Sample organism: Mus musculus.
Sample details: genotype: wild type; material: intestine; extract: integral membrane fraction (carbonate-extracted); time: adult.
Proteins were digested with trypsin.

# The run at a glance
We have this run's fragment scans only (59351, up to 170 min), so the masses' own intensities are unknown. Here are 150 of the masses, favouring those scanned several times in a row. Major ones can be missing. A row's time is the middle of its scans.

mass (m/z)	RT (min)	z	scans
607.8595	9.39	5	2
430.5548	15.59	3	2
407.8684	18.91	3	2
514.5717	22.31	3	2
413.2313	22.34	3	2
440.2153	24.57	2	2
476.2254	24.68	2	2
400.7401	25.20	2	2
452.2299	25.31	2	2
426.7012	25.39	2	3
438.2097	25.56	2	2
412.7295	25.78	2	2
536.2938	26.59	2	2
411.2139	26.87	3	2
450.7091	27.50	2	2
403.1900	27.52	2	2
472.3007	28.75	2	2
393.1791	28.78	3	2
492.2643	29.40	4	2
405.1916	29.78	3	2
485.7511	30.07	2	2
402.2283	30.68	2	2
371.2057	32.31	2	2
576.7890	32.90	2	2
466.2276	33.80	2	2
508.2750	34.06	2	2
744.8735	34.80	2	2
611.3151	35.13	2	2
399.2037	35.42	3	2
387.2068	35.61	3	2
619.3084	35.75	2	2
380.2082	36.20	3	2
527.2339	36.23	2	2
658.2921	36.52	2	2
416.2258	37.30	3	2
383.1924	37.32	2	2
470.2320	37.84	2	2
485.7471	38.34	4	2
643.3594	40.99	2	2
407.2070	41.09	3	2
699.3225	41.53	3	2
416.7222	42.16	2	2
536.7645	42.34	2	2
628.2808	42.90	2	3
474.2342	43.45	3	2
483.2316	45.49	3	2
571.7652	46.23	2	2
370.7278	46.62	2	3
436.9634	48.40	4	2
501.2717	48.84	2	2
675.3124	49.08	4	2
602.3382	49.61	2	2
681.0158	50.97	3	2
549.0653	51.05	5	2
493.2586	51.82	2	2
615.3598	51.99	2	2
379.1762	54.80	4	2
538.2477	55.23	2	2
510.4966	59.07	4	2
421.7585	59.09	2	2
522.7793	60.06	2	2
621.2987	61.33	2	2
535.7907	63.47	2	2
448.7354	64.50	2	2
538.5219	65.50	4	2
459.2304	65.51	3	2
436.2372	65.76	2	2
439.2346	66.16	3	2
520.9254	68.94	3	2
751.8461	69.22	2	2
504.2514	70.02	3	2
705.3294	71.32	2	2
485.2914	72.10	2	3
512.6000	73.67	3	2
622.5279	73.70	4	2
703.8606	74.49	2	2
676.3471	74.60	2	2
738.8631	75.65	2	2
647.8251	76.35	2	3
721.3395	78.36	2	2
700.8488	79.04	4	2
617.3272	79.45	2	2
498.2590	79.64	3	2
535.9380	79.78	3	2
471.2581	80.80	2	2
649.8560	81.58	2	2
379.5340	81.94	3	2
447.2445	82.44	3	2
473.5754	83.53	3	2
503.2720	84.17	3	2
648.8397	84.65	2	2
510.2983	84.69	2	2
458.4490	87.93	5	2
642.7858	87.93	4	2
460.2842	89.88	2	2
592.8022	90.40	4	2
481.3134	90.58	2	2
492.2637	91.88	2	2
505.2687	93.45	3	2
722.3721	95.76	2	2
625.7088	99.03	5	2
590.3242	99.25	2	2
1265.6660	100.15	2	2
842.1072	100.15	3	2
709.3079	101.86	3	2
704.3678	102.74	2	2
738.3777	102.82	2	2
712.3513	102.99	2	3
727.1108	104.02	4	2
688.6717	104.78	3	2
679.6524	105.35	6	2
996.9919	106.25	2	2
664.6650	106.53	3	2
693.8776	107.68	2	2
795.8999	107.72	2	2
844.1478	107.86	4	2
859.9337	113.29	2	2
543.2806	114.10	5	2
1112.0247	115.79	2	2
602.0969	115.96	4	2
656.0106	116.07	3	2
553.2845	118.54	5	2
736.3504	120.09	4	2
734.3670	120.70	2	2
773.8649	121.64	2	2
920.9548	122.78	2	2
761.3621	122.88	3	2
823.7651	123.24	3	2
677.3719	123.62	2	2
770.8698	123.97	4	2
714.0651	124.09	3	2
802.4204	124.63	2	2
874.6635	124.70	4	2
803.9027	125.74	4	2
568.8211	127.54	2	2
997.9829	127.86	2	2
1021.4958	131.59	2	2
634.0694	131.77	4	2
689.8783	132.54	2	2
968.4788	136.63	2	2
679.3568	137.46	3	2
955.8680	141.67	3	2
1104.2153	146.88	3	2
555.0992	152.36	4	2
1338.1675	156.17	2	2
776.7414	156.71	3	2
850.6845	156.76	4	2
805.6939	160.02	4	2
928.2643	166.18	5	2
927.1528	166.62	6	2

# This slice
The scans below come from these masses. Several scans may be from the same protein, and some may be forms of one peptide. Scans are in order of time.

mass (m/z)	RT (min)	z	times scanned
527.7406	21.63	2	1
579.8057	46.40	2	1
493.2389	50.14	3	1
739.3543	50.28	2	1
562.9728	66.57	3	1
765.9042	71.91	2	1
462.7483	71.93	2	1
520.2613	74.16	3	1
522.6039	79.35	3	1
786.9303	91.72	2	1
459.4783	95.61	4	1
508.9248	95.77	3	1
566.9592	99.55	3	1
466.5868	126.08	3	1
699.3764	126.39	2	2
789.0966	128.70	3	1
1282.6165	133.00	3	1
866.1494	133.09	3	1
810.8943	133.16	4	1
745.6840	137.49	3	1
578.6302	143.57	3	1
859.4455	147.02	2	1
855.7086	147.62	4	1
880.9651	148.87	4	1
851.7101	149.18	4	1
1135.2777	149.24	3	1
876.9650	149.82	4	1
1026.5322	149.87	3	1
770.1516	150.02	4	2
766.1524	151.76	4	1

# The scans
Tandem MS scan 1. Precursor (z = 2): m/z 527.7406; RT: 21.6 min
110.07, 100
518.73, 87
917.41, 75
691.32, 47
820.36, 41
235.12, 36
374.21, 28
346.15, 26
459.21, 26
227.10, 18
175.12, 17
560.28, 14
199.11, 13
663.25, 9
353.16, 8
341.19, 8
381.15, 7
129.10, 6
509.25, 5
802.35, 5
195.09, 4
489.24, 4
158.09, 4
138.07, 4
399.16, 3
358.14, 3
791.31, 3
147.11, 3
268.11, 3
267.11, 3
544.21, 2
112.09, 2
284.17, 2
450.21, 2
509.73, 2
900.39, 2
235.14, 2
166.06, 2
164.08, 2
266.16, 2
Candidate sequences:
* HPEMADQAR | firm, 99%
Source protein: Cytochrome P450 2D26 (Cyp2d26, Q8CIM7) (or a close relative)
Labelled peaks:
y1	175.12
y3	374.21
y4	489.24
y5	560.28
y6	691.32
y7	820.36
y8	917.41
y8²⁺	459.21
b2	235.12
y1-NH3	158.09
y7-H2O	802.35
y8-NH3	900.39
y8-H2O²⁺	450.21
b3-H2O	346.15
b6-H2O	663.25
b7-H2O	791.31
prec-H2O²⁺	518.73
int(PE-CO)	199.11
int(PE)	227.10
int(PEM)	358.14
int(PEMAD)	544.21
immonium H	110.07
immonium R-NH3	112.09

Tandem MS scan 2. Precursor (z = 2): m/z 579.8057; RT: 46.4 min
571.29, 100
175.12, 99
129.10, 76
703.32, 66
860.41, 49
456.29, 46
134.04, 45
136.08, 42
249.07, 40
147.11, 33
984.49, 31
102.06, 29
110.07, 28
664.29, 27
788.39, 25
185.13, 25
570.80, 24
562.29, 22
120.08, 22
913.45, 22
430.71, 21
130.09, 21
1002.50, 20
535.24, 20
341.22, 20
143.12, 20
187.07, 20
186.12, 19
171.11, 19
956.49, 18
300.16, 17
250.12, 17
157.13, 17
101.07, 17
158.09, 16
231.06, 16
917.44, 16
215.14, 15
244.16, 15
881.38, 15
Candidate sequences:
* RSC[Carbamidomethyl]LGEPLAR | good, 90%
Source protein: Cytochrome P450 2D26 (Cyp2d26, Q8CIM7) (or a close relative)
Labelled peaks:
y1	175.12
y4	456.29
y9	1002.50
b6	703.32
b8	913.45
b9	984.49
y1-NH3	158.09
prec-H2O²⁺	570.80
prec-NH3²⁺	571.29
int(LGE)	300.16
immonium E	102.06

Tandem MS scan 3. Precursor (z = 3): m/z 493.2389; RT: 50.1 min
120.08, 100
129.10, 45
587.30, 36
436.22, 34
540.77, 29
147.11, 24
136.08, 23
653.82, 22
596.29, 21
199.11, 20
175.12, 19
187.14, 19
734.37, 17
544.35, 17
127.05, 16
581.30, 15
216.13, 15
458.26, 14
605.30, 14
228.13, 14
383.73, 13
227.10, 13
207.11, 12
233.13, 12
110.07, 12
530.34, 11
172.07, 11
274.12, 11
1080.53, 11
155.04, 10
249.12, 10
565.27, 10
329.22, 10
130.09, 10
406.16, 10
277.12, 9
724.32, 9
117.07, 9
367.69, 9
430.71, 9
Candidate sequences:
* GNPESSFNDKNLR | good, 90%
Source protein: Cytochrome P450 2D26 (Cyp2d26, Q8CIM7)
Labelled peaks:
y1	175.12
y4	530.34
y9²⁺	540.77
y10²⁺	605.30
y11²⁺	653.82
y11³⁺	436.22
b2	172.07
y10-H2O²⁺	596.29
b2-NH3	155.04
immonium F	120.08

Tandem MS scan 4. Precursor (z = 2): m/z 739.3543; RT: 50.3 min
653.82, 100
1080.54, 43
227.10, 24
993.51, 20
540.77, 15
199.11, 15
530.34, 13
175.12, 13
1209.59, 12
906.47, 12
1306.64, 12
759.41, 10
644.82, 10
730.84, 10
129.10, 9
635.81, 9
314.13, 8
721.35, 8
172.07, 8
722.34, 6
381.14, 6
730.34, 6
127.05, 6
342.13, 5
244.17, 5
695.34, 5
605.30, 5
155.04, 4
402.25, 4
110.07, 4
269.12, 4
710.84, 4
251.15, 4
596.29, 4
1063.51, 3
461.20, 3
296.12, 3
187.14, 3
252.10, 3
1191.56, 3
The same neutral mass as scan 3, in a different charge state and at about the same time. The peaks in common include scan 3's b2, y1, y4, y9²⁺, y10²⁺ and y11²⁺.
Candidate sequences:
* GNPESSFNDKNLR | firm, 99%
Source protein: Cytochrome P450 2D26 (Cyp2d26, Q8CIM7)
Labelled peaks:
y1	175.12
y3	402.25
y4	530.34
y6	759.41
y7	906.47
y8	993.51
y9	1080.54
y9²⁺	540.77
y10	1209.59
y10²⁺	605.30
y11	1306.64
y11²⁺	653.82
y12²⁺	710.84
b2	172.07
b3	269.12
y9-NH3	1063.51
y10-H2O²⁺	596.29
y11-H2O²⁺	644.82
b2-NH3	155.04
b3-NH3	252.10
b4-NH3	381.14
prec-H2O²⁺	730.34
prec-NH3²⁺	730.84
int(PE-CO)	199.11
int(PE)	227.10
int(PES-H2O)	296.12
int(PES)	314.13

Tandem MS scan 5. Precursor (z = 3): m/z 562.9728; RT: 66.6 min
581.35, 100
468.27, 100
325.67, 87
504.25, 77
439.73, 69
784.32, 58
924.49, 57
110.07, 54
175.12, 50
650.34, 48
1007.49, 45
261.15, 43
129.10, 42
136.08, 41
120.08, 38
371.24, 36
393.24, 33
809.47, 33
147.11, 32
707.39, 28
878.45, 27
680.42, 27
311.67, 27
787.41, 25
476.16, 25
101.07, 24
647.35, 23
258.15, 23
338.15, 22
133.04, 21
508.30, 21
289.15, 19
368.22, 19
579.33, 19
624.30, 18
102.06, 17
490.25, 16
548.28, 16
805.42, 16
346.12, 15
Candidate sequences:
* RVHQEIDEVIGHVR | firm, 99%
Source protein: Cytochrome P450 2D26 (Cyp2d26, Q8CIM7)
Labelled peaks:
y1	175.12
y4	468.27
y5	581.35
y6	680.42
y7	809.47
y8	924.49
b3	393.24
b4²⁺	261.15
b5	650.34
b5²⁺	325.67
b7	878.45
b7²⁺	439.73
b8	1007.49
b8²⁺	504.25
b2-NH3²⁺	120.08
immonium Q	101.07
immonium E	102.06
immonium H	110.07
Likely also present: EAHPLVASVC[Carbamidomethyl]NAYEK (3+, m/z 563.28): y1 147.11, b3 338.15, b5 548.28, y5 624.30, b6 647.35, y6 784.32, b8 805.42

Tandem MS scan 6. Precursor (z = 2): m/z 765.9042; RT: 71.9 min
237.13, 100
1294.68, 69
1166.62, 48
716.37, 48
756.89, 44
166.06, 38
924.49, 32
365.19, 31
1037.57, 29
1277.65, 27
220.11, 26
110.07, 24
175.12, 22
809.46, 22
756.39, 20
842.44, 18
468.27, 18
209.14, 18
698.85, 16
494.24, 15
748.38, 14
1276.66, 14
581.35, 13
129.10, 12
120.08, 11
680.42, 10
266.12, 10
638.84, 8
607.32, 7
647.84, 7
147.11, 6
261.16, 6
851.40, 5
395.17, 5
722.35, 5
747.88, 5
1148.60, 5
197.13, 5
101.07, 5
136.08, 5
Compared with scan 5, this peptide measures about 156.10 Da lighter. Recurring here: scan 5's y1, y4, y5, y6, y7 and y8. Shifted by that mass: scan 5's b3 to 237.13 (b2 here), b5 to 494.24 (b4 here), b7 to 722.35 (b6 here), b8 to 851.40 (b7 here).
Candidate sequences:
* VHQEIDEVIGHVR | firm, 99%
Source protein: Cytochrome P450 2D26 (Cyp2d26, Q8CIM7)
Labelled peaks:
y1	175.12
y4	468.27
y5	581.35
y6	680.42
y7	809.46
y8	924.49
y9	1037.57
y10	1166.62
y11	1294.68
y11²⁺	647.84
y12²⁺	716.37
b2	237.13
b3	365.19
b4	494.24
b5	607.32
b6	722.35
b7	851.40
y10-H2O	1148.60
y11-H2O	1276.66
y11-NH3	1277.65
y11-H2O²⁺	638.84
a2	209.14
prec-H2O²⁺	756.89
int(HQ)	266.12
int(HQE)	395.17
immonium Q	101.07
immonium H	110.07

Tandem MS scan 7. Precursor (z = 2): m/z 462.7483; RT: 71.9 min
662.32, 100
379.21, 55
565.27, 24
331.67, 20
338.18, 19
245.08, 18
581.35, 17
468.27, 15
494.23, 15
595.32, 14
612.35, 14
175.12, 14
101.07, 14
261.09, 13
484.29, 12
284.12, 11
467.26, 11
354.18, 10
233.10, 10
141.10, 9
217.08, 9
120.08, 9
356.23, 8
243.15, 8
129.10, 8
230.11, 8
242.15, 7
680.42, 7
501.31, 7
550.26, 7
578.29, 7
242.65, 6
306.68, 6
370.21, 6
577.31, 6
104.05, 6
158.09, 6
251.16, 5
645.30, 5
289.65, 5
Relative to scan 6, this peptide measures about 606.31 Da lighter. Shared peaks include scan 6's y1, y4, y5 and y6.
Candidate sequences:
* DEVIGHVR | firm, 98%
Source protein: Cytochrome P450 2D26 (Cyp2d26, Q8CIM7)
Labelled peaks:
y1	175.12
y4	468.27
y5	581.35
y6	680.42
b2	245.08
y1-NH3	158.09
a2	217.08

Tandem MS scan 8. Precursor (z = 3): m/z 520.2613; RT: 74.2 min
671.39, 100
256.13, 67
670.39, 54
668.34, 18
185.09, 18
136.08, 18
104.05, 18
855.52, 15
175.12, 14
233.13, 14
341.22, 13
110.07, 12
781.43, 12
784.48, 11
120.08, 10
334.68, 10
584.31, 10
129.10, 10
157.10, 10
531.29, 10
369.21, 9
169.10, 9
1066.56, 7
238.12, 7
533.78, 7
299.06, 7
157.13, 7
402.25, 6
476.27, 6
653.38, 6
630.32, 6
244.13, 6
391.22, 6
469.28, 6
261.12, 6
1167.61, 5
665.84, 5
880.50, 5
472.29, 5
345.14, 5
Candidate sequences:
* MPYTN[Deamidated]AVIHEVQR | firm, 99%
Source protein: Cytochrome P450 2D26 (Cyp2d26, Q8CIM7) (or a close relative)
Labelled peaks:
y1	175.12
y3	402.25
y4	531.29
y5	668.34
y5²⁺	334.68
y6	781.43
y6²⁺	391.22
y7	880.50
y8²⁺	476.27
y9	1066.56
y9²⁺	533.78
y10	1167.61
y10²⁺	584.31
y11²⁺	665.84
immonium M	104.05
immonium H	110.07
immonium Y	136.08

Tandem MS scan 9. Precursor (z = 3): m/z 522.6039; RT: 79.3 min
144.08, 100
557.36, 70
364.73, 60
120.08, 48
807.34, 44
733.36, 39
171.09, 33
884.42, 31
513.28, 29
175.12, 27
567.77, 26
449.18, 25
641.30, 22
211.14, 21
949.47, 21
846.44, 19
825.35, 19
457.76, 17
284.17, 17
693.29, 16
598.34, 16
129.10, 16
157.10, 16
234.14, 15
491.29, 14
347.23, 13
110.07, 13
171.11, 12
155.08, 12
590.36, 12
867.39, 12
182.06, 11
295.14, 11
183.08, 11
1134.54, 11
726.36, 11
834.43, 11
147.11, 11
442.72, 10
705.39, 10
Candidate sequences:
* EAEHPFNPSPLLSK | good, 90%
Source protein: Cytochrome P450 2D26 (Cyp2d26, Q8CIM7)
Labelled peaks:
y1	147.11
y2	234.14
y3	347.23
y5	557.36
b7	825.35
y1-H2O	129.10
b2-H2O	183.08
b4-H2O	449.18
b6-H2O	693.29
b7-H2O	807.34
immonium H	110.07
immonium F	120.08

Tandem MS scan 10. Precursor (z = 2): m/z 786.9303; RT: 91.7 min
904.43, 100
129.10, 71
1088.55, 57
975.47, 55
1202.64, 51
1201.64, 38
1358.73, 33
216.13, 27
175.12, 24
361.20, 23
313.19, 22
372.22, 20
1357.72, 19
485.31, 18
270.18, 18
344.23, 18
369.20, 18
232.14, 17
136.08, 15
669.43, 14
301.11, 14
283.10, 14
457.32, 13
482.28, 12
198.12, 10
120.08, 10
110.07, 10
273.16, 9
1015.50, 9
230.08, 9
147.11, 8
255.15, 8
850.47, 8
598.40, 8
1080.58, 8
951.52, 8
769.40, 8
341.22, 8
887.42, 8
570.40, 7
Candidate sequences:
* SKGVILAPYGPEWR | firm, 99%
Source protein: Cytochrome P450 2D26 (Cyp2d26, Q8CIM7)
Labelled peaks:
y1	175.12
y2	361.20
y7	904.43
y8	975.47
y9	1088.55
y10	1201.64
y12	1357.72
b2	216.13
b3	273.16
b4	372.22
b5	485.31
b6	598.40
b7	669.43
b2-H2O	198.12
b3-H2O	255.15
a4	344.23
a5	457.32
a6	570.40
int(GVI)	270.18
immonium Y	136.08
y10 13C	1202.64

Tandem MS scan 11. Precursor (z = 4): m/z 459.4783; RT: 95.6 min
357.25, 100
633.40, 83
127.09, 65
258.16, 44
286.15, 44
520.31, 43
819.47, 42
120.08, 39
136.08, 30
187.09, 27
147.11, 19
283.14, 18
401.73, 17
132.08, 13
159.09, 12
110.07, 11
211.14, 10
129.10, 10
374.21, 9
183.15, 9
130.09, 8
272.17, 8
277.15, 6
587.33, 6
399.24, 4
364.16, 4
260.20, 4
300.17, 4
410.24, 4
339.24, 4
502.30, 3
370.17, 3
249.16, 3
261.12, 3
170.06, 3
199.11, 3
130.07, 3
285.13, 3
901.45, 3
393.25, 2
Candidate sequences:
* FYPEHFLDAQGHFVK | good, 90%
Source protein: Cytochrome P450 2D26 (Cyp2d26, Q8CIM7)
Labelled peaks:
y1	147.11
y3	393.25
y5	587.33
y8	901.45
y1-H2O	129.10
y1-NH3	130.09
a2	283.14
immonium H	110.07
immonium F	120.08
immonium Y	136.08
Likely also present: VWIYPIK (2+, m/z 459.78): y2 260.20, b2 286.15, y3 357.25, b3 399.24, y4 520.31, y5 633.40, y6 819.47

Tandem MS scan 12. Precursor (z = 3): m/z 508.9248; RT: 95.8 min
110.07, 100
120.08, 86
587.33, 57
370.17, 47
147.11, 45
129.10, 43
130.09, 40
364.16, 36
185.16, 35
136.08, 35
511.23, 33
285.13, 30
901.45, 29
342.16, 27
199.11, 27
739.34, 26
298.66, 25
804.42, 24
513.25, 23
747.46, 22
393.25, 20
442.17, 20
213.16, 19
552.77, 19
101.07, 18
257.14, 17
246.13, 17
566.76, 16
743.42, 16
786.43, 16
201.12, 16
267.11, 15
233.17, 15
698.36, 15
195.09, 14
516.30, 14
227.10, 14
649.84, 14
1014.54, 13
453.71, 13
Relative to scan 11, the neutral mass is about 310.13 Da lighter. Shared peaks include scan 11's y1, y3, y5 and y8.
Candidate sequences:
* PEHFLDAQGHFVK | firm, 99%
Source protein: Cytochrome P450 2D26 (Cyp2d26, Q8CIM7) (or a close relative)
Labelled peaks:
y1	147.11
y3	393.25
y5	587.33
y7	786.43
y8	901.45
y9	1014.54
y11²⁺	649.84
b2	227.10
b3	364.16
b4	511.23
b6	739.34
b6²⁺	370.17
b10²⁺	566.76
y1-H2O	129.10
y1-NH3	130.09
y6-NH3	698.36
a2	199.11
int(GH)	195.09
int(HF-CO)	257.14
int(EH)	267.11
int(HF)	285.13
int(GHF)	342.16
int(HFLD)	513.25
immonium Q	101.07
immonium H	110.07
immonium F	120.08

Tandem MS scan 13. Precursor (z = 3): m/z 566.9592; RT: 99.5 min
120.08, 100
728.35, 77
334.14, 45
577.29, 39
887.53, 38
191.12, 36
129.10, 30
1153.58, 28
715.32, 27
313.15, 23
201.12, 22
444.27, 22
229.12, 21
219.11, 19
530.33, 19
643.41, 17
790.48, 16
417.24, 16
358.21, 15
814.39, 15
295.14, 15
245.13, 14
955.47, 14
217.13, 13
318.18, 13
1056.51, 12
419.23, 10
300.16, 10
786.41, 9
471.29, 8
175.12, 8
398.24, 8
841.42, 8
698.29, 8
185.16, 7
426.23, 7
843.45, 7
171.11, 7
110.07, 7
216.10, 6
Candidate sequences:
* FADIVPTNLPHMTSR | firm, 99%
Source protein: Cytochrome P450 2D26 (Cyp2d26, Q8CIM7)
Labelled peaks:
y1	175.12
y6	728.35
y8	955.47
y9	1056.51
y10	1153.58
y10²⁺	577.29
b2	219.11
b3	334.14
y2-NH3	245.13
a2	191.12
int(DI-CO)	201.12
int(TN)	216.10
int(DI)	229.12
int(PTN-H2O)	295.14
int(ADI)	300.16
int(PTN)	313.15
int(PTNL)	426.23
immonium H	110.07
immonium F	120.08
Likely also present: VKEDENVPFLLVGNK (3+, m/z 567.65): y3 318.18, y4 417.24, y5 530.33, y6 643.41, b6 715.32, y7 790.48, b7 814.39, y8 887.53

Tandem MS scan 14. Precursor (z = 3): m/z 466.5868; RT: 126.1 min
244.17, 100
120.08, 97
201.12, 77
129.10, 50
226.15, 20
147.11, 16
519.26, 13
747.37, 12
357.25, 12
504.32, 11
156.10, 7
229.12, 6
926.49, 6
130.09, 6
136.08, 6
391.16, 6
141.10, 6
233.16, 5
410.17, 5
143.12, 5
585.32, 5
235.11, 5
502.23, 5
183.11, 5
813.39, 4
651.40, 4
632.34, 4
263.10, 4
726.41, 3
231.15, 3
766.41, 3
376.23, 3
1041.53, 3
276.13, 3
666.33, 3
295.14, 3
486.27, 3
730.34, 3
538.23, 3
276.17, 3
Candidate sequences:
* DIKFQDFFIPK | firm, 99%
Source protein: Cytochrome P450 2D26 (Cyp2d26, Q8CIM7)
Labelled peaks:
y1	147.11
y2	244.17
y3	357.25
y4	504.32
y5	651.40
y6	766.41
y8	1041.53
y9²⁺	585.32
b2	229.12
b5	632.34
b6	747.37
y1-H2O	129.10
y1-NH3	130.09
y2-H2O	226.15
b4-H2O	486.27
b6-NH3	730.34
a2	201.12
int(DF-CO)	235.11
int(DF)	263.10
int(FQ)	276.13
int(KF)	276.17
int(FF)	295.14
int(FQD)	391.16
int(DFF)	410.17
int(KFQD)	519.26
int(FQDF)	538.23
immonium F	120.08

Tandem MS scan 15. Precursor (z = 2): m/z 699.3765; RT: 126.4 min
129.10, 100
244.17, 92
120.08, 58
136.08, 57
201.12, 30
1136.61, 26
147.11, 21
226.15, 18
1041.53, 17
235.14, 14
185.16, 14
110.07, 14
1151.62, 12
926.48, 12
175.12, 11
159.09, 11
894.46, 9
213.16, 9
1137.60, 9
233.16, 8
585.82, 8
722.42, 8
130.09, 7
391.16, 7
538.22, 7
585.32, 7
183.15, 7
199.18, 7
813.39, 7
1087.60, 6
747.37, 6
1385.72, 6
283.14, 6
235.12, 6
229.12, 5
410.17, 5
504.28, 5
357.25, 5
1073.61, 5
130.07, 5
The same neutral mass as scan 14, at another charge and at about the same time. Shared peaks include that scan's b2, b6, y1, y2, y3, y8 and y9²⁺.
Candidate sequences:
* DIKFQDFFIPK | firm, 99%
Source protein: Cytochrome P450 2D26 (Cyp2d26, Q8CIM7)
Labelled peaks:
y1	147.11
y2	244.17
y3	357.25
y8	1041.53
y9²⁺	585.32
b2	229.12
b4	504.28
b6	747.37
y1-H2O	129.10
y1-NH3	130.09
y2-H2O	226.15
y9-H2O	1151.62
a2	201.12
int(FQD)	391.16
int(DFF)	410.17
immonium F	120.08

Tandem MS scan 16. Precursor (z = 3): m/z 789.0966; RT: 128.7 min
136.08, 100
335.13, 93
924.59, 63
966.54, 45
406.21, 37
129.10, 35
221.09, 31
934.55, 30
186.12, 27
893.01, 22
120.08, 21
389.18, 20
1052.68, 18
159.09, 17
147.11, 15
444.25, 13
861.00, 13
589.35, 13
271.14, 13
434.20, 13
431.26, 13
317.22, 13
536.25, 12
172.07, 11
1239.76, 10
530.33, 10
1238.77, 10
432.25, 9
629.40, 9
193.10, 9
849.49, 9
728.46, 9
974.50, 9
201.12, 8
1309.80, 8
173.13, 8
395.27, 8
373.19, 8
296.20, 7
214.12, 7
Candidate sequences:
* YGNVFSLQM[Oxidation]AWKPVVVVNGLK | firm, 99%
Source protein: Cytochrome P450 2D26 (Cyp2d26, Q8CIM7)
Labelled peaks:
y1	147.11
y3	317.22
y4	431.26
y5	530.33
y6	629.40
y7	728.46
y9	924.59
y10	1052.68
y11	1238.77
y12	1309.80
y15²⁺	849.49
y16²⁺	893.01
y17²⁺	966.54
b2	221.09
b3	335.13
b4	434.20
y1-H2O	129.10
y16-CH4SO²⁺	861.00
y17-CH4SO²⁺	934.55
a2	193.10
a4	406.21
int(GN)	172.07
int(SL-CO)	173.13
int(NV-CO)	186.12
int(SL)	201.12
int(NV)	214.12
int(GNV)	271.14
int(PVV)	296.20
int(LQM[Oxidation])	389.18
immonium F	120.08
immonium Y	136.08
immonium W	159.09
y11 13C	1239.76

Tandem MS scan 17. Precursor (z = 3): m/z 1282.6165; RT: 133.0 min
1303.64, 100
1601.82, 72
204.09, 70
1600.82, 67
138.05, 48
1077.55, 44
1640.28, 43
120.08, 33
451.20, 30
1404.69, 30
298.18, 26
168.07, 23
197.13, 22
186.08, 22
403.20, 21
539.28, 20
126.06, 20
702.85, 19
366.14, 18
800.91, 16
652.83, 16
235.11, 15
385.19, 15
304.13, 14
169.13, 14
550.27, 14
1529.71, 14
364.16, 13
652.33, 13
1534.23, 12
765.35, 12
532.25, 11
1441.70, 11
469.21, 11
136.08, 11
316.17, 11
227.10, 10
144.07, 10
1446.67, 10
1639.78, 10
Candidate sequences:
* FSFSVPDGQPRPSDYGIYTMPVTPEPYQLC[Carbamidomethyl]AVAR | tentative, 60%
Source protein: Cytochrome P450 2D26 (Cyp2d26, Q8CIM7), if the peptide is right
Labelled peaks:
y9	1077.55
y9²⁺	539.28
y11	1303.64
y11²⁺	652.33
y12	1404.69
y12²⁺	702.85
y14	1600.82
y14²⁺	800.91
y29²⁺	1639.78
b2	235.11
b4	469.21
b3-H2O	364.16
b4-H2O	451.20
b5-H2O	550.27
int(VP-CO)	169.13
int(VP)	197.13
int(PE)	227.10
int(PVT)	298.18
immonium F	120.08
immonium Y	136.08
y11²⁺ 13C	652.83
y14 13C	1601.82

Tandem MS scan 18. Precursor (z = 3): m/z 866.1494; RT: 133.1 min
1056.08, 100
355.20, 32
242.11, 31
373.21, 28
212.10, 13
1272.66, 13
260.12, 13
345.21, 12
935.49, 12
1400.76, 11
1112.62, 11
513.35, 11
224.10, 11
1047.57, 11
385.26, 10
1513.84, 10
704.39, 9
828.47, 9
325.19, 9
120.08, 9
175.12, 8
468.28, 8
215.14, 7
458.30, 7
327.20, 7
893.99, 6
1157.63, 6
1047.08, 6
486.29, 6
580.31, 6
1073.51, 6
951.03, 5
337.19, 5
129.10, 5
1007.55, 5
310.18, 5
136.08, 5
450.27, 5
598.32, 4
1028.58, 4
Candidate sequences:
* GTTLIPNLSSVLKDETVWEKPLR | firm, 99%
Source protein: Cytochrome P450 2D26 (Cyp2d26, Q8CIM7)
Labelled peaks:
y1	175.12
y3	385.26
y4	513.35
y6	828.47
y8	1028.58
y9	1157.63
y10	1272.66
y11	1400.76
y12	1513.84
y15²⁺	893.99
y17²⁺	1007.55
y18²⁺	1056.08
y19²⁺	1112.62
b3	260.12
b4	373.21
b5	486.29
y18-H2O²⁺	1047.08
y18-NH3²⁺	1047.57
b3-H2O	242.11
b4-H2O	355.20
b5-H2O	468.28
a4	345.21
a5	458.30
int(PN)	212.10
int(TL)	215.14
int(IPN)	325.19
int(PNLSSV)	598.32

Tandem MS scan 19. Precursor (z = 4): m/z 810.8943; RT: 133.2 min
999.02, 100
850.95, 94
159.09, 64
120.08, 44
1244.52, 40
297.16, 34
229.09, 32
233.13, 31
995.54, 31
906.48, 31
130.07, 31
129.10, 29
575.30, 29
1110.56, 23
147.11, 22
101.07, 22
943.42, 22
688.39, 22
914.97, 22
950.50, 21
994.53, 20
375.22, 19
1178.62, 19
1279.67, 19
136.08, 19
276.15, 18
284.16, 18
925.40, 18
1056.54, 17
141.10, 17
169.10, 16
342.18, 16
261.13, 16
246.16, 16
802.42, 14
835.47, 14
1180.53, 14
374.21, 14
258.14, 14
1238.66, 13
Candidate sequences:
* M[Oxidation]LIEHDSTWDPAQPPRDLTDAFLAEVEK | firm, 99%
Source protein: a variant or close relative of Cytochrome P450 2D26 (Cyp2d26, Q8CIM7)
Labelled peaks:
y1	147.11
y2	276.15
y3	375.22
y5	575.30
y6	688.39
y14²⁺	802.42
y15²⁺	850.95
y16²⁺	914.97
y17²⁺	950.50
y18²⁺	999.02
y19²⁺	1056.54
b2	261.13
b3	374.21
b8	943.42
b10	1244.52
y1-H2O	129.10
y2-H2O	258.14
b8-H2O	925.40
b10-CH4SO	1180.53
a2	233.13
int(PA-CO)	141.10
int(PA)	169.10
int(PAQ)	297.16
immonium Q	101.07
immonium F	120.08
immonium W	159.09

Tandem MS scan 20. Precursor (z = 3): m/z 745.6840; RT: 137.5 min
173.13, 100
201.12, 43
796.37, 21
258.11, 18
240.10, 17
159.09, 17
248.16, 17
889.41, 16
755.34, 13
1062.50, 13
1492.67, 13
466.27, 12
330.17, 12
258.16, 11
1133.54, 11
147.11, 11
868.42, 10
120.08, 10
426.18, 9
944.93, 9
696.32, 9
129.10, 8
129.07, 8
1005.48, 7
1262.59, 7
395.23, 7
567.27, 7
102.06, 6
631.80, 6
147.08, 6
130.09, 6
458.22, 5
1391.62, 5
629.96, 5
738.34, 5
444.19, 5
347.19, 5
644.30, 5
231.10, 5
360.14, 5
Candidate sequences:
* SLEQWVTEEAGHLC[Propionamide]DAFTK | fair, 75%
Source protein: Cytochrome P450 2D26 (Cyp2d26, Q8CIM7), if the peptide is right
Labelled peaks:
y1	147.11
y2	248.16
y3	395.23
y4	466.27
y6	755.34
y7	868.42
y8	1005.48
y9	1062.50
y10	1133.54
y10²⁺	567.27
y11	1262.59
y11²⁺	631.80
y12	1391.62
y12²⁺	696.32
y13	1492.67
y14²⁺	796.37
y15²⁺	889.41
b2	201.12
b3	330.17
b4	458.22
b5	644.30
y1-H2O	129.10
y1-NH3	130.09
y16-NH3²⁺	944.93
a2	173.13
int(AG)	129.07
int(TE)	231.10
int(EQ-H2O)	240.10
int(EQ)	258.11
int(TEE)	360.14
int(EQW-H2O)	426.18
int(EQW)	444.19
immonium E	102.06
immonium F	120.08
immonium W	159.09

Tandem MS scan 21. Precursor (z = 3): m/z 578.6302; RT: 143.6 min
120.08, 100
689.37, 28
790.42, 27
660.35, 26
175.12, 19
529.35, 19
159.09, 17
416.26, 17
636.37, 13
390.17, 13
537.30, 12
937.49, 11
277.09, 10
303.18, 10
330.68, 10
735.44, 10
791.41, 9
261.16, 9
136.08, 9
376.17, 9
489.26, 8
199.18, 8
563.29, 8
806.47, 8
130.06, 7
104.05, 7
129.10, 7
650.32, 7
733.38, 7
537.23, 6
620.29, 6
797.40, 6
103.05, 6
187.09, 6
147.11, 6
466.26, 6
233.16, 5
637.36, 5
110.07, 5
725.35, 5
Candidate sequences:
* M[Oxidation]ELFLFFTC[Carbamidomethyl]LLQR | firm, 99%
Source protein: Cytochrome P450 2D26 (Cyp2d26, Q8CIM7) (or a close relative)
Labelled peaks:
y1	175.12
y2	303.18
y3	416.26
y4	529.35
y5	689.37
y6	790.42
y7	937.49
b2	277.09
b3	390.17
b5	650.32
b6	797.40
int(LF-CO)	233.16
int(LF)	261.16
immonium M	104.05
immonium F	120.08

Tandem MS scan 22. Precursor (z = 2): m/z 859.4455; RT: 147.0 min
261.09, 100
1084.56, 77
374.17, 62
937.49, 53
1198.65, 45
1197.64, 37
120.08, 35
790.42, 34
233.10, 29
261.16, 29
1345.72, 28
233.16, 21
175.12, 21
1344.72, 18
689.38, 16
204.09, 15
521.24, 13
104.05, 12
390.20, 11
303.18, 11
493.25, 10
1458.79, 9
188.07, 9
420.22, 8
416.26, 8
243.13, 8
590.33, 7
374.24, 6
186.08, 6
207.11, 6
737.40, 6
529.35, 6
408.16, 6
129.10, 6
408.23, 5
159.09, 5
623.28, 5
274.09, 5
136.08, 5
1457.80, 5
Against scan 21, the neutral mass is about 15.99 Da lighter. The peaks in common include scan 21's y1, y2, y3, y4, y5, y6 and y7. Shifted by that mass: that scan's b2 to 261.09, b3 to 374.17.
Candidate sequences:
* MELFLFFTC[Carbamidomethyl]LLQR | firm, 99%
Source protein: Cytochrome P450 2D26 (Cyp2d26, Q8CIM7) (or a close relative)
Labelled peaks:
y1	175.12
y2	303.18
y3	416.26
y4	529.35
y5	689.38
y6	790.42
y7	937.49
y8	1084.56
y9	1197.64
y10	1344.72
y11	1457.80
b2	261.09
b3	374.17
b4	521.24
y9-H2O²⁺	590.33
a2	233.10
a4	493.25
int(LF-CO)	233.16
int(EL)	243.13
int(LF)	261.16
int(LFL)	374.24
int(ELF)	390.20
int(FLF)	408.23
immonium M	104.05
immonium F	120.08
y9 13C	1198.65
y10 13C	1345.72

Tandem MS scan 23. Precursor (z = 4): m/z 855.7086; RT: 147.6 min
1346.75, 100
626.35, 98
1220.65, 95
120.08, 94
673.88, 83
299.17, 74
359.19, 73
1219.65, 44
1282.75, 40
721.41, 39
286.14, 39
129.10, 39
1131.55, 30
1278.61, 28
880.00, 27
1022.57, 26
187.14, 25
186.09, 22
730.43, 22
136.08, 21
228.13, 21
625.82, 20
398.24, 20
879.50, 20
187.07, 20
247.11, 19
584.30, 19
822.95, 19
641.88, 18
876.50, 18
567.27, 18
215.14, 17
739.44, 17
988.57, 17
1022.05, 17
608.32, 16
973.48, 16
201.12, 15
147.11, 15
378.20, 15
Candidate sequences:
* TLKESLGEDTGFVGEVLNAIPM[Oxidation]LLHIPGLPDK | good, 90%
Source protein: Cytochrome P450 2D26 (Cyp2d26, Q8CIM7)
Labelled peaks:
y1	147.11
y3	359.19
y6	626.35
y7	739.44
y8	876.50
y12	1346.75
y12²⁺	673.88
y13²⁺	730.43
y15²⁺	822.95
y16²⁺	879.50
y19²⁺	1022.05
b2	215.14
b9	973.48
b11	1131.55
b12	1278.61
y1-H2O	129.10
y12-CH4SO	1282.75
y12-CH4SO²⁺	641.88
y13-H2O²⁺	721.41
a2	187.14
int(NA)	186.09
int(GE)	187.07
int(SL)	201.12
int(LN)	228.13
int(VGE)	286.14
int(LNA)	299.17
int(VLNA)	398.24
int(PM[Oxidation]LLH)	608.32
immonium F	120.08

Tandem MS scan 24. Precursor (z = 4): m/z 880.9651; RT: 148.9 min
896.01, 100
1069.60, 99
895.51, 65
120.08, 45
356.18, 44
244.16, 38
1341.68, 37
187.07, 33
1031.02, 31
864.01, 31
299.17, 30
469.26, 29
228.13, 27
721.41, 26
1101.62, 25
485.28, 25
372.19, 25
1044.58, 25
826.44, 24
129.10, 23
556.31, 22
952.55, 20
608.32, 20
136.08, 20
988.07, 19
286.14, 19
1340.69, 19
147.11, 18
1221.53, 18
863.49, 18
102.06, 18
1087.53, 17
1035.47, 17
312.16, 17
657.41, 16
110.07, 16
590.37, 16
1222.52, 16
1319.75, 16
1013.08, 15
Candidate sequences:
* ESLGEDTGFVGEVLNAIPM[Oxidation]LLHIPGLPDKAFPK | good, 90%
Source protein: Cytochrome P450 2D26 (Cyp2d26, Q8CIM7)
Labelled peaks:
y1	147.11
y2	244.16
y5	590.37
y10	1069.60
y12	1319.75
y16²⁺	895.51
y19²⁺	1044.58
b10	1035.47
b12	1221.53
y1-H2O	129.10
b3-H2O	312.16
a1	102.06
int(VGE)	286.14
int(LNA)	299.17
int(PM[Oxidation]LLH)	608.32
int(PM[Oxidation]LLHI)	721.41
immonium H	110.07
immonium F	120.08
y16²⁺ 13C	896.01

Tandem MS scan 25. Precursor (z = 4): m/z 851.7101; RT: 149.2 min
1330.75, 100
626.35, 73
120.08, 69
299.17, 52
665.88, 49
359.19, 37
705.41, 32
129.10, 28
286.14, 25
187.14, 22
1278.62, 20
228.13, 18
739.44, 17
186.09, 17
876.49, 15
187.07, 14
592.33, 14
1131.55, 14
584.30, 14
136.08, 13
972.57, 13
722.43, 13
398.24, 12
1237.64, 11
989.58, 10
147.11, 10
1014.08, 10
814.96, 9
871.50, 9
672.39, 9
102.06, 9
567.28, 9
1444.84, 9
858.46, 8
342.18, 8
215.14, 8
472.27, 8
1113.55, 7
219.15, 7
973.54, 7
Compared with scan 23, this peptide measures about 15.99 Da lighter. Shared peaks include scan 23's b2, b11, b12, y1, y3, y6, y7 and y8. Moved by the same mass, divided by the ion's charge: that scan's y12 to 1330.75, y12²⁺ to 665.88, y13²⁺ to 722.43, y15²⁺ to 814.96, y16²⁺ to 871.50.
Candidate sequences:
* TLKESLGEDTGFVGEVLNAIPMLLHIPGLPDK | firm, 99%
Source protein: Cytochrome P450 2D26 (Cyp2d26, Q8CIM7)
Labelled peaks:
y1	147.11
y3	359.19
y6	626.35
y7	739.44
y8	876.49
y9	989.58
y12	1330.75
y12²⁺	665.88
y13²⁺	722.43
y15²⁺	814.96
y16²⁺	871.50
y19²⁺	1014.08
b2	215.14
b4	472.27
b6	672.39
b8	858.46
b11	1131.55
b12	1278.62
y1-H2O	129.10
b11-H2O	1113.55
a2	187.14
int(NA)	186.09
int(GE)	187.07
int(LN)	228.13
int(VGE)	286.14
int(LNA)	299.17
int(IPM)	342.18
int(VLNA)	398.24
int(PMLLH)	592.33
int(PMLLHI)	705.41
immonium E	102.06
immonium F	120.08

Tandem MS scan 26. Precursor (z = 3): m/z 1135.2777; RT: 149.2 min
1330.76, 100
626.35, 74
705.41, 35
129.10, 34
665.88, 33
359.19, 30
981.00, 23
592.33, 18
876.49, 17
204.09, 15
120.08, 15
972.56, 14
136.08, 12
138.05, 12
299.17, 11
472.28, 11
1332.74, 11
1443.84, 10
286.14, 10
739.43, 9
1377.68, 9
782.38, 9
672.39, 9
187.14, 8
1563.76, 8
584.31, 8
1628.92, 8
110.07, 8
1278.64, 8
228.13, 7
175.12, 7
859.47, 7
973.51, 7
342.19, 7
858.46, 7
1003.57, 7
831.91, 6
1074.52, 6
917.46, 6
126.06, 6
Same neutral mass as scan 25, in a different charge state and at about the same time. Shared peaks include that scan's b8, b12, y3, y6, y7, y8, y12 and y12²⁺.
Candidate sequences:
* TLKESLGEDTGFVGEVLNAIPMLLHIPGLPDK | good, 90%
Source protein: Cytochrome P450 2D26 (Cyp2d26, Q8CIM7)
Labelled peaks:
y3	359.19
y6	626.35
y7	739.43
y8	876.49
y12	1330.76
y12²⁺	665.88
y13	1443.84
y15	1628.92
b4	472.28
b6	672.39
b8	858.46
b10	1074.52
b12	1278.64
b13	1377.68
b15	1563.76
b15²⁺	782.38
b16²⁺	831.91
b19²⁺	981.00
y1-H2O	129.10
y8-NH3	859.47
y9-NH3	972.56
a2	187.14
int(LN)	228.13
int(VGE)	286.14
int(LNA)	299.17
int(IPM)	342.19
int(PMLLH)	592.33
int(PMLLHI)	705.41
immonium H	110.07
immonium F	120.08

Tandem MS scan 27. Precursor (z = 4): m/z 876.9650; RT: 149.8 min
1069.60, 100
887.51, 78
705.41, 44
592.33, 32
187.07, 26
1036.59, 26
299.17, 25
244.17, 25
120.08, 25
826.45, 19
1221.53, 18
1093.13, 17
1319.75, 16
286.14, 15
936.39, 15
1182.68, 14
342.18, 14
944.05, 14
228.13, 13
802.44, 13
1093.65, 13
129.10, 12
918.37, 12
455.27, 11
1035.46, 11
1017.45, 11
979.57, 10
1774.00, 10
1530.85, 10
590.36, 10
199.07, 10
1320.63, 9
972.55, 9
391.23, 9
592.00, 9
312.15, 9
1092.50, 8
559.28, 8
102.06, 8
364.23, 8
Against scan 24, this peptide measures about 16.00 Da lighter. Recurring here: that scan's b10, b12, y2, y5, y10 and y12. Moved by the same mass, divided by the ion's charge: scan 24's y16²⁺ to 887.51, y19²⁺ to 1036.59.
Candidate sequences:
* ESLGEDTGFVGEVLNAIPMLLHIPGLPDKAFPK | firm, 99%
Source protein: Cytochrome P450 2D26 (Cyp2d26, Q8CIM7)
Labelled peaks:
y2	244.17
y3	391.23
y5	590.36
y7	802.44
y9	972.55
y10	1069.60
y11	1182.68
y12	1319.75
y16	1774.00
y16²⁺	887.51
y16³⁺	592.00
y17²⁺	944.05
y18²⁺	979.57
y19²⁺	1036.59
y20²⁺	1093.13
b9	936.39
b10	1035.46
b11	1092.50
b12	1221.53
y1-H2O	129.10
b2-H2O	199.07
b3-H2O	312.15
b9-H2O	918.37
b10-H2O	1017.45
a1	102.06
int(GE)	187.07
int(LN)	228.13
int(VGE)	286.14
int(LNA)	299.17
int(IPM)	342.18
int(LLH)	364.23
int(IPML)	455.27
int(PDKAF)	559.28
int(PMLLH)	592.33
int(PMLLHI)	705.41
immonium F	120.08

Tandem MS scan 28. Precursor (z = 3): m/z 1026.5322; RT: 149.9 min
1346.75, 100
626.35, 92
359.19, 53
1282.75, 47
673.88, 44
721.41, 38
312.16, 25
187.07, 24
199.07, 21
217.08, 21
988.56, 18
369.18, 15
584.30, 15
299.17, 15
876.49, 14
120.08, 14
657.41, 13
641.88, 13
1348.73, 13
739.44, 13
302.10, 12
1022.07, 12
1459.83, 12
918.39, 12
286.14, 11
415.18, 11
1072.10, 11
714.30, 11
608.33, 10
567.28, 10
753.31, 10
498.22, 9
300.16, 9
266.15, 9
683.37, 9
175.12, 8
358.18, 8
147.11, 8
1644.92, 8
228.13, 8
Compared with scan 23, the neutral mass is about 342.23 Da lighter. The peaks in common include that scan's y1, y3, y6, y7, y8, y12, y12²⁺ and y19²⁺.
Candidate sequences:
* ESLGEDTGFVGEVLNAIPM[Oxidation]LLHIPGLPDK | good, 90%
Source protein: Cytochrome P450 2D26 (Cyp2d26, Q8CIM7)
Labelled peaks:
y1	147.11
y3	359.19
y6	626.35
y7	739.44
y8	876.49
y12	1346.75
y12²⁺	673.88
y13	1459.83
y15	1644.92
y19²⁺	1022.07
b2	217.08
y12-CH4SO	1282.75
y12-CH4SO²⁺	641.88
y13-H2O²⁺	721.41
b2-H2O	199.07
b3-H2O	312.16
b4-H2O	369.18
b5-H2O	498.22
b7-H2O	714.30
b9-H2O	918.39
int(GE)	187.07
int(LN)	228.13
int(VGE)	286.14
int(LNA)	299.17
int(LGE)	300.16
int(GED)	302.10
int(IPM[Oxidation])	358.18
int(LGED)	415.18
int(PM[Oxidation]LLH)	608.33
immonium F	120.08

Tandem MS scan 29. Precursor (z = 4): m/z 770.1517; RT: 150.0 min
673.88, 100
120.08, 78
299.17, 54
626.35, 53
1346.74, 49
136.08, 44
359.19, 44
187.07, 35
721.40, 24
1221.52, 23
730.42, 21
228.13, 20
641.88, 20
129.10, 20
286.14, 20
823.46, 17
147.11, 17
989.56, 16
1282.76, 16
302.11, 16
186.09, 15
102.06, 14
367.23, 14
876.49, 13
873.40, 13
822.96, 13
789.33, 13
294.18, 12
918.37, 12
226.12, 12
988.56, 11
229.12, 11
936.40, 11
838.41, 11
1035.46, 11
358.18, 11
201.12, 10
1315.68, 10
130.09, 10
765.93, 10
The same neutral mass as scan 28, at another charge and at about the same time. Shared peaks include that scan's y1, y3, y6, y8, y12 and y12²⁺.
Candidate sequences:
* ESLGEDTGFVGEVLNAIPM[Oxidation]LLHIPGLPDK | good, 90%
Source protein: Cytochrome P450 2D26 (Cyp2d26, Q8CIM7)
Labelled peaks:
y1	147.11
y3	359.19
y6	626.35
y8	876.49
y9	989.56
y12	1346.74
y12²⁺	673.88
y13²⁺	730.42
y14²⁺	765.93
y15²⁺	822.96
b8	789.33
b9	936.40
b10	1035.46
b12	1221.52
y1-H2O	129.10
y1-NH3	130.09
y12-CH4SO	1282.76
y12-CH4SO²⁺	641.88
y13-H2O²⁺	721.40
b9-H2O	918.37
a1	102.06
int(NA)	186.09
int(GE)	187.07
int(SL)	201.12
int(LN)	228.13
int(EV)	229.12
int(VGE)	286.14
int(LNA)	299.17
int(IPM[Oxidation])	358.18
immonium F	120.08
y15²⁺ 13C	823.46

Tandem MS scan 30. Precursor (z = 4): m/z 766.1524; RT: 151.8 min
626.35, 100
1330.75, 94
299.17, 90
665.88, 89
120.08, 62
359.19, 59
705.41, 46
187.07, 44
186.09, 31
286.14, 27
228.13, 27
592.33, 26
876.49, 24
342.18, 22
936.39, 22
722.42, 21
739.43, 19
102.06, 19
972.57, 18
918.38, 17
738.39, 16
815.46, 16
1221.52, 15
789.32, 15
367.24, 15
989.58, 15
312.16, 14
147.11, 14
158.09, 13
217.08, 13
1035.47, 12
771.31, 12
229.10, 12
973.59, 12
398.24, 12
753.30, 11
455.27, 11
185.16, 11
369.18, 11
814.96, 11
Against scan 28, the neutral mass is about 15.99 Da lighter. Shared peaks include that scan's b2, y1, y3, y6, y7 and y8. Moved by the same mass, divided by the ion's charge: that scan's y12 to 1330.75, y12²⁺ to 665.88.
Candidate sequences:
* ESLGEDTGFVGEVLNAIPMLLHIPGLPDK | firm, 99%
Source protein: Cytochrome P450 2D26 (Cyp2d26, Q8CIM7)
Labelled peaks:
y1	147.11
y3	359.19
y6	626.35
y7	739.43
y8	876.49
y9	989.58
y12	1330.75
y12²⁺	665.88
y13²⁺	722.42
y15²⁺	814.96
b2	217.08
b8	789.32
b9	936.39
b10	1035.47
b12	1221.52
b3-H2O	312.16
b4-H2O	369.18
b8-H2O	771.31
b9-H2O	918.38
a1	102.06
int(NA-CO)	158.09
int(NA)	186.09
int(GE)	187.07
int(LN)	228.13
int(PM)	229.10
int(VGE)	286.14
int(LNA)	299.17
int(IPM)	342.18
int(VLNA)	398.24
int(IPML)	455.27
int(PMLLH)	592.33
int(PMLLHI)	705.41
immonium F	120.08
y15²⁺ 13C	815.46

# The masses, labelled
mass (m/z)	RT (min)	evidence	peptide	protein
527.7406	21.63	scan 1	HPEMADQAR	Cyp2d26 (or a close relative)
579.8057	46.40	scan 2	RSC[Carbamidomethyl]LGEPLAR	Cyp2d26 (or a close relative)
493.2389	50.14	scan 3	GNPESSFNDKNLR	Cyp2d26
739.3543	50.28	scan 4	GNPESSFNDKNLR	Cyp2d26
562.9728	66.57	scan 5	RVHQEIDEVIGHVR	Cyp2d26
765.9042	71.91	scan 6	VHQEIDEVIGHVR	Cyp2d26
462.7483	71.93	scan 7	DEVIGHVR	Cyp2d26
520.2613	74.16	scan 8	MPYTN[Deamidated]AVIHEVQR	Cyp2d26 (or a close relative)
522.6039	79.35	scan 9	EAEHPFNPSPLLSK	Cyp2d26
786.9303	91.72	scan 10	SKGVILAPYGPEWR	Cyp2d26
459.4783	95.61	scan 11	FYPEHFLDAQGHFVK	Cyp2d26
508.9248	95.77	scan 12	PEHFLDAQGHFVK	Cyp2d26 (or a close relative)
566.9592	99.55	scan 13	FADIVPTNLPHMTSR	Cyp2d26
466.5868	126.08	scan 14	DIKFQDFFIPK	Cyp2d26
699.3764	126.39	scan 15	DIKFQDFFIPK	Cyp2d26
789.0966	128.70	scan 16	YGNVFSLQM[Oxidation]AWKPVVVVNGLK	Cyp2d26
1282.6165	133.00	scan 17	FSFSVPDGQPRPSDYGIYTMPVTPEPYQLC[Carbamidomethyl]AVAR (uncertain)	Cyp2d26, if the peptide is right
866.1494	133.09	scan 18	GTTLIPNLSSVLKDETVWEKPLR	Cyp2d26
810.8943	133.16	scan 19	M[Oxidation]LIEHDSTWDPAQPPRDLTDAFLAEVEK	a variant or close relative of Cyp2d26
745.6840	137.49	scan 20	SLEQWVTEEAGHLC[Propionamide]DAFTK (uncertain)	Cyp2d26, if the peptide is right
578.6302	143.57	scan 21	M[Oxidation]ELFLFFTC[Carbamidomethyl]LLQR	Cyp2d26 (or a close relative)
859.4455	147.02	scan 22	MELFLFFTC[Carbamidomethyl]LLQR	Cyp2d26 (or a close relative)
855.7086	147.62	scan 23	TLKESLGEDTGFVGEVLNAIPM[Oxidation]LLHIPGLPDK	Cyp2d26
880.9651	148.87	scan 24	ESLGEDTGFVGEVLNAIPM[Oxidation]LLHIPGLPDKAFPK	Cyp2d26
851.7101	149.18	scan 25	TLKESLGEDTGFVGEVLNAIPMLLHIPGLPDK	Cyp2d26
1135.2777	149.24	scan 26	TLKESLGEDTGFVGEVLNAIPMLLHIPGLPDK	Cyp2d26
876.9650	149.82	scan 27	ESLGEDTGFVGEVLNAIPMLLHIPGLPDKAFPK	Cyp2d26
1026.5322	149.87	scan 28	ESLGEDTGFVGEVLNAIPM[Oxidation]LLHIPGLPDK	Cyp2d26
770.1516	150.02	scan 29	ESLGEDTGFVGEVLNAIPM[Oxidation]LLHIPGLPDK	Cyp2d26
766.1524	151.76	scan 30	ESLGEDTGFVGEVLNAIPMLLHIPGLPDK	Cyp2d26

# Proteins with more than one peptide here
- Scans 1, 2, 3, 4, 5, 6, 7, 8, 9, 10, 11, 12, 13, 14, 15, 16, 18, 19, 21, 22, 23, 24, 25, 26, 27, 28, 29 and 30: 20 peptides of Cytochrome P450 2D26 (Cyp2d26, Q8CIM7) or of its close relatives. Scans 17 and 20 may belong here too.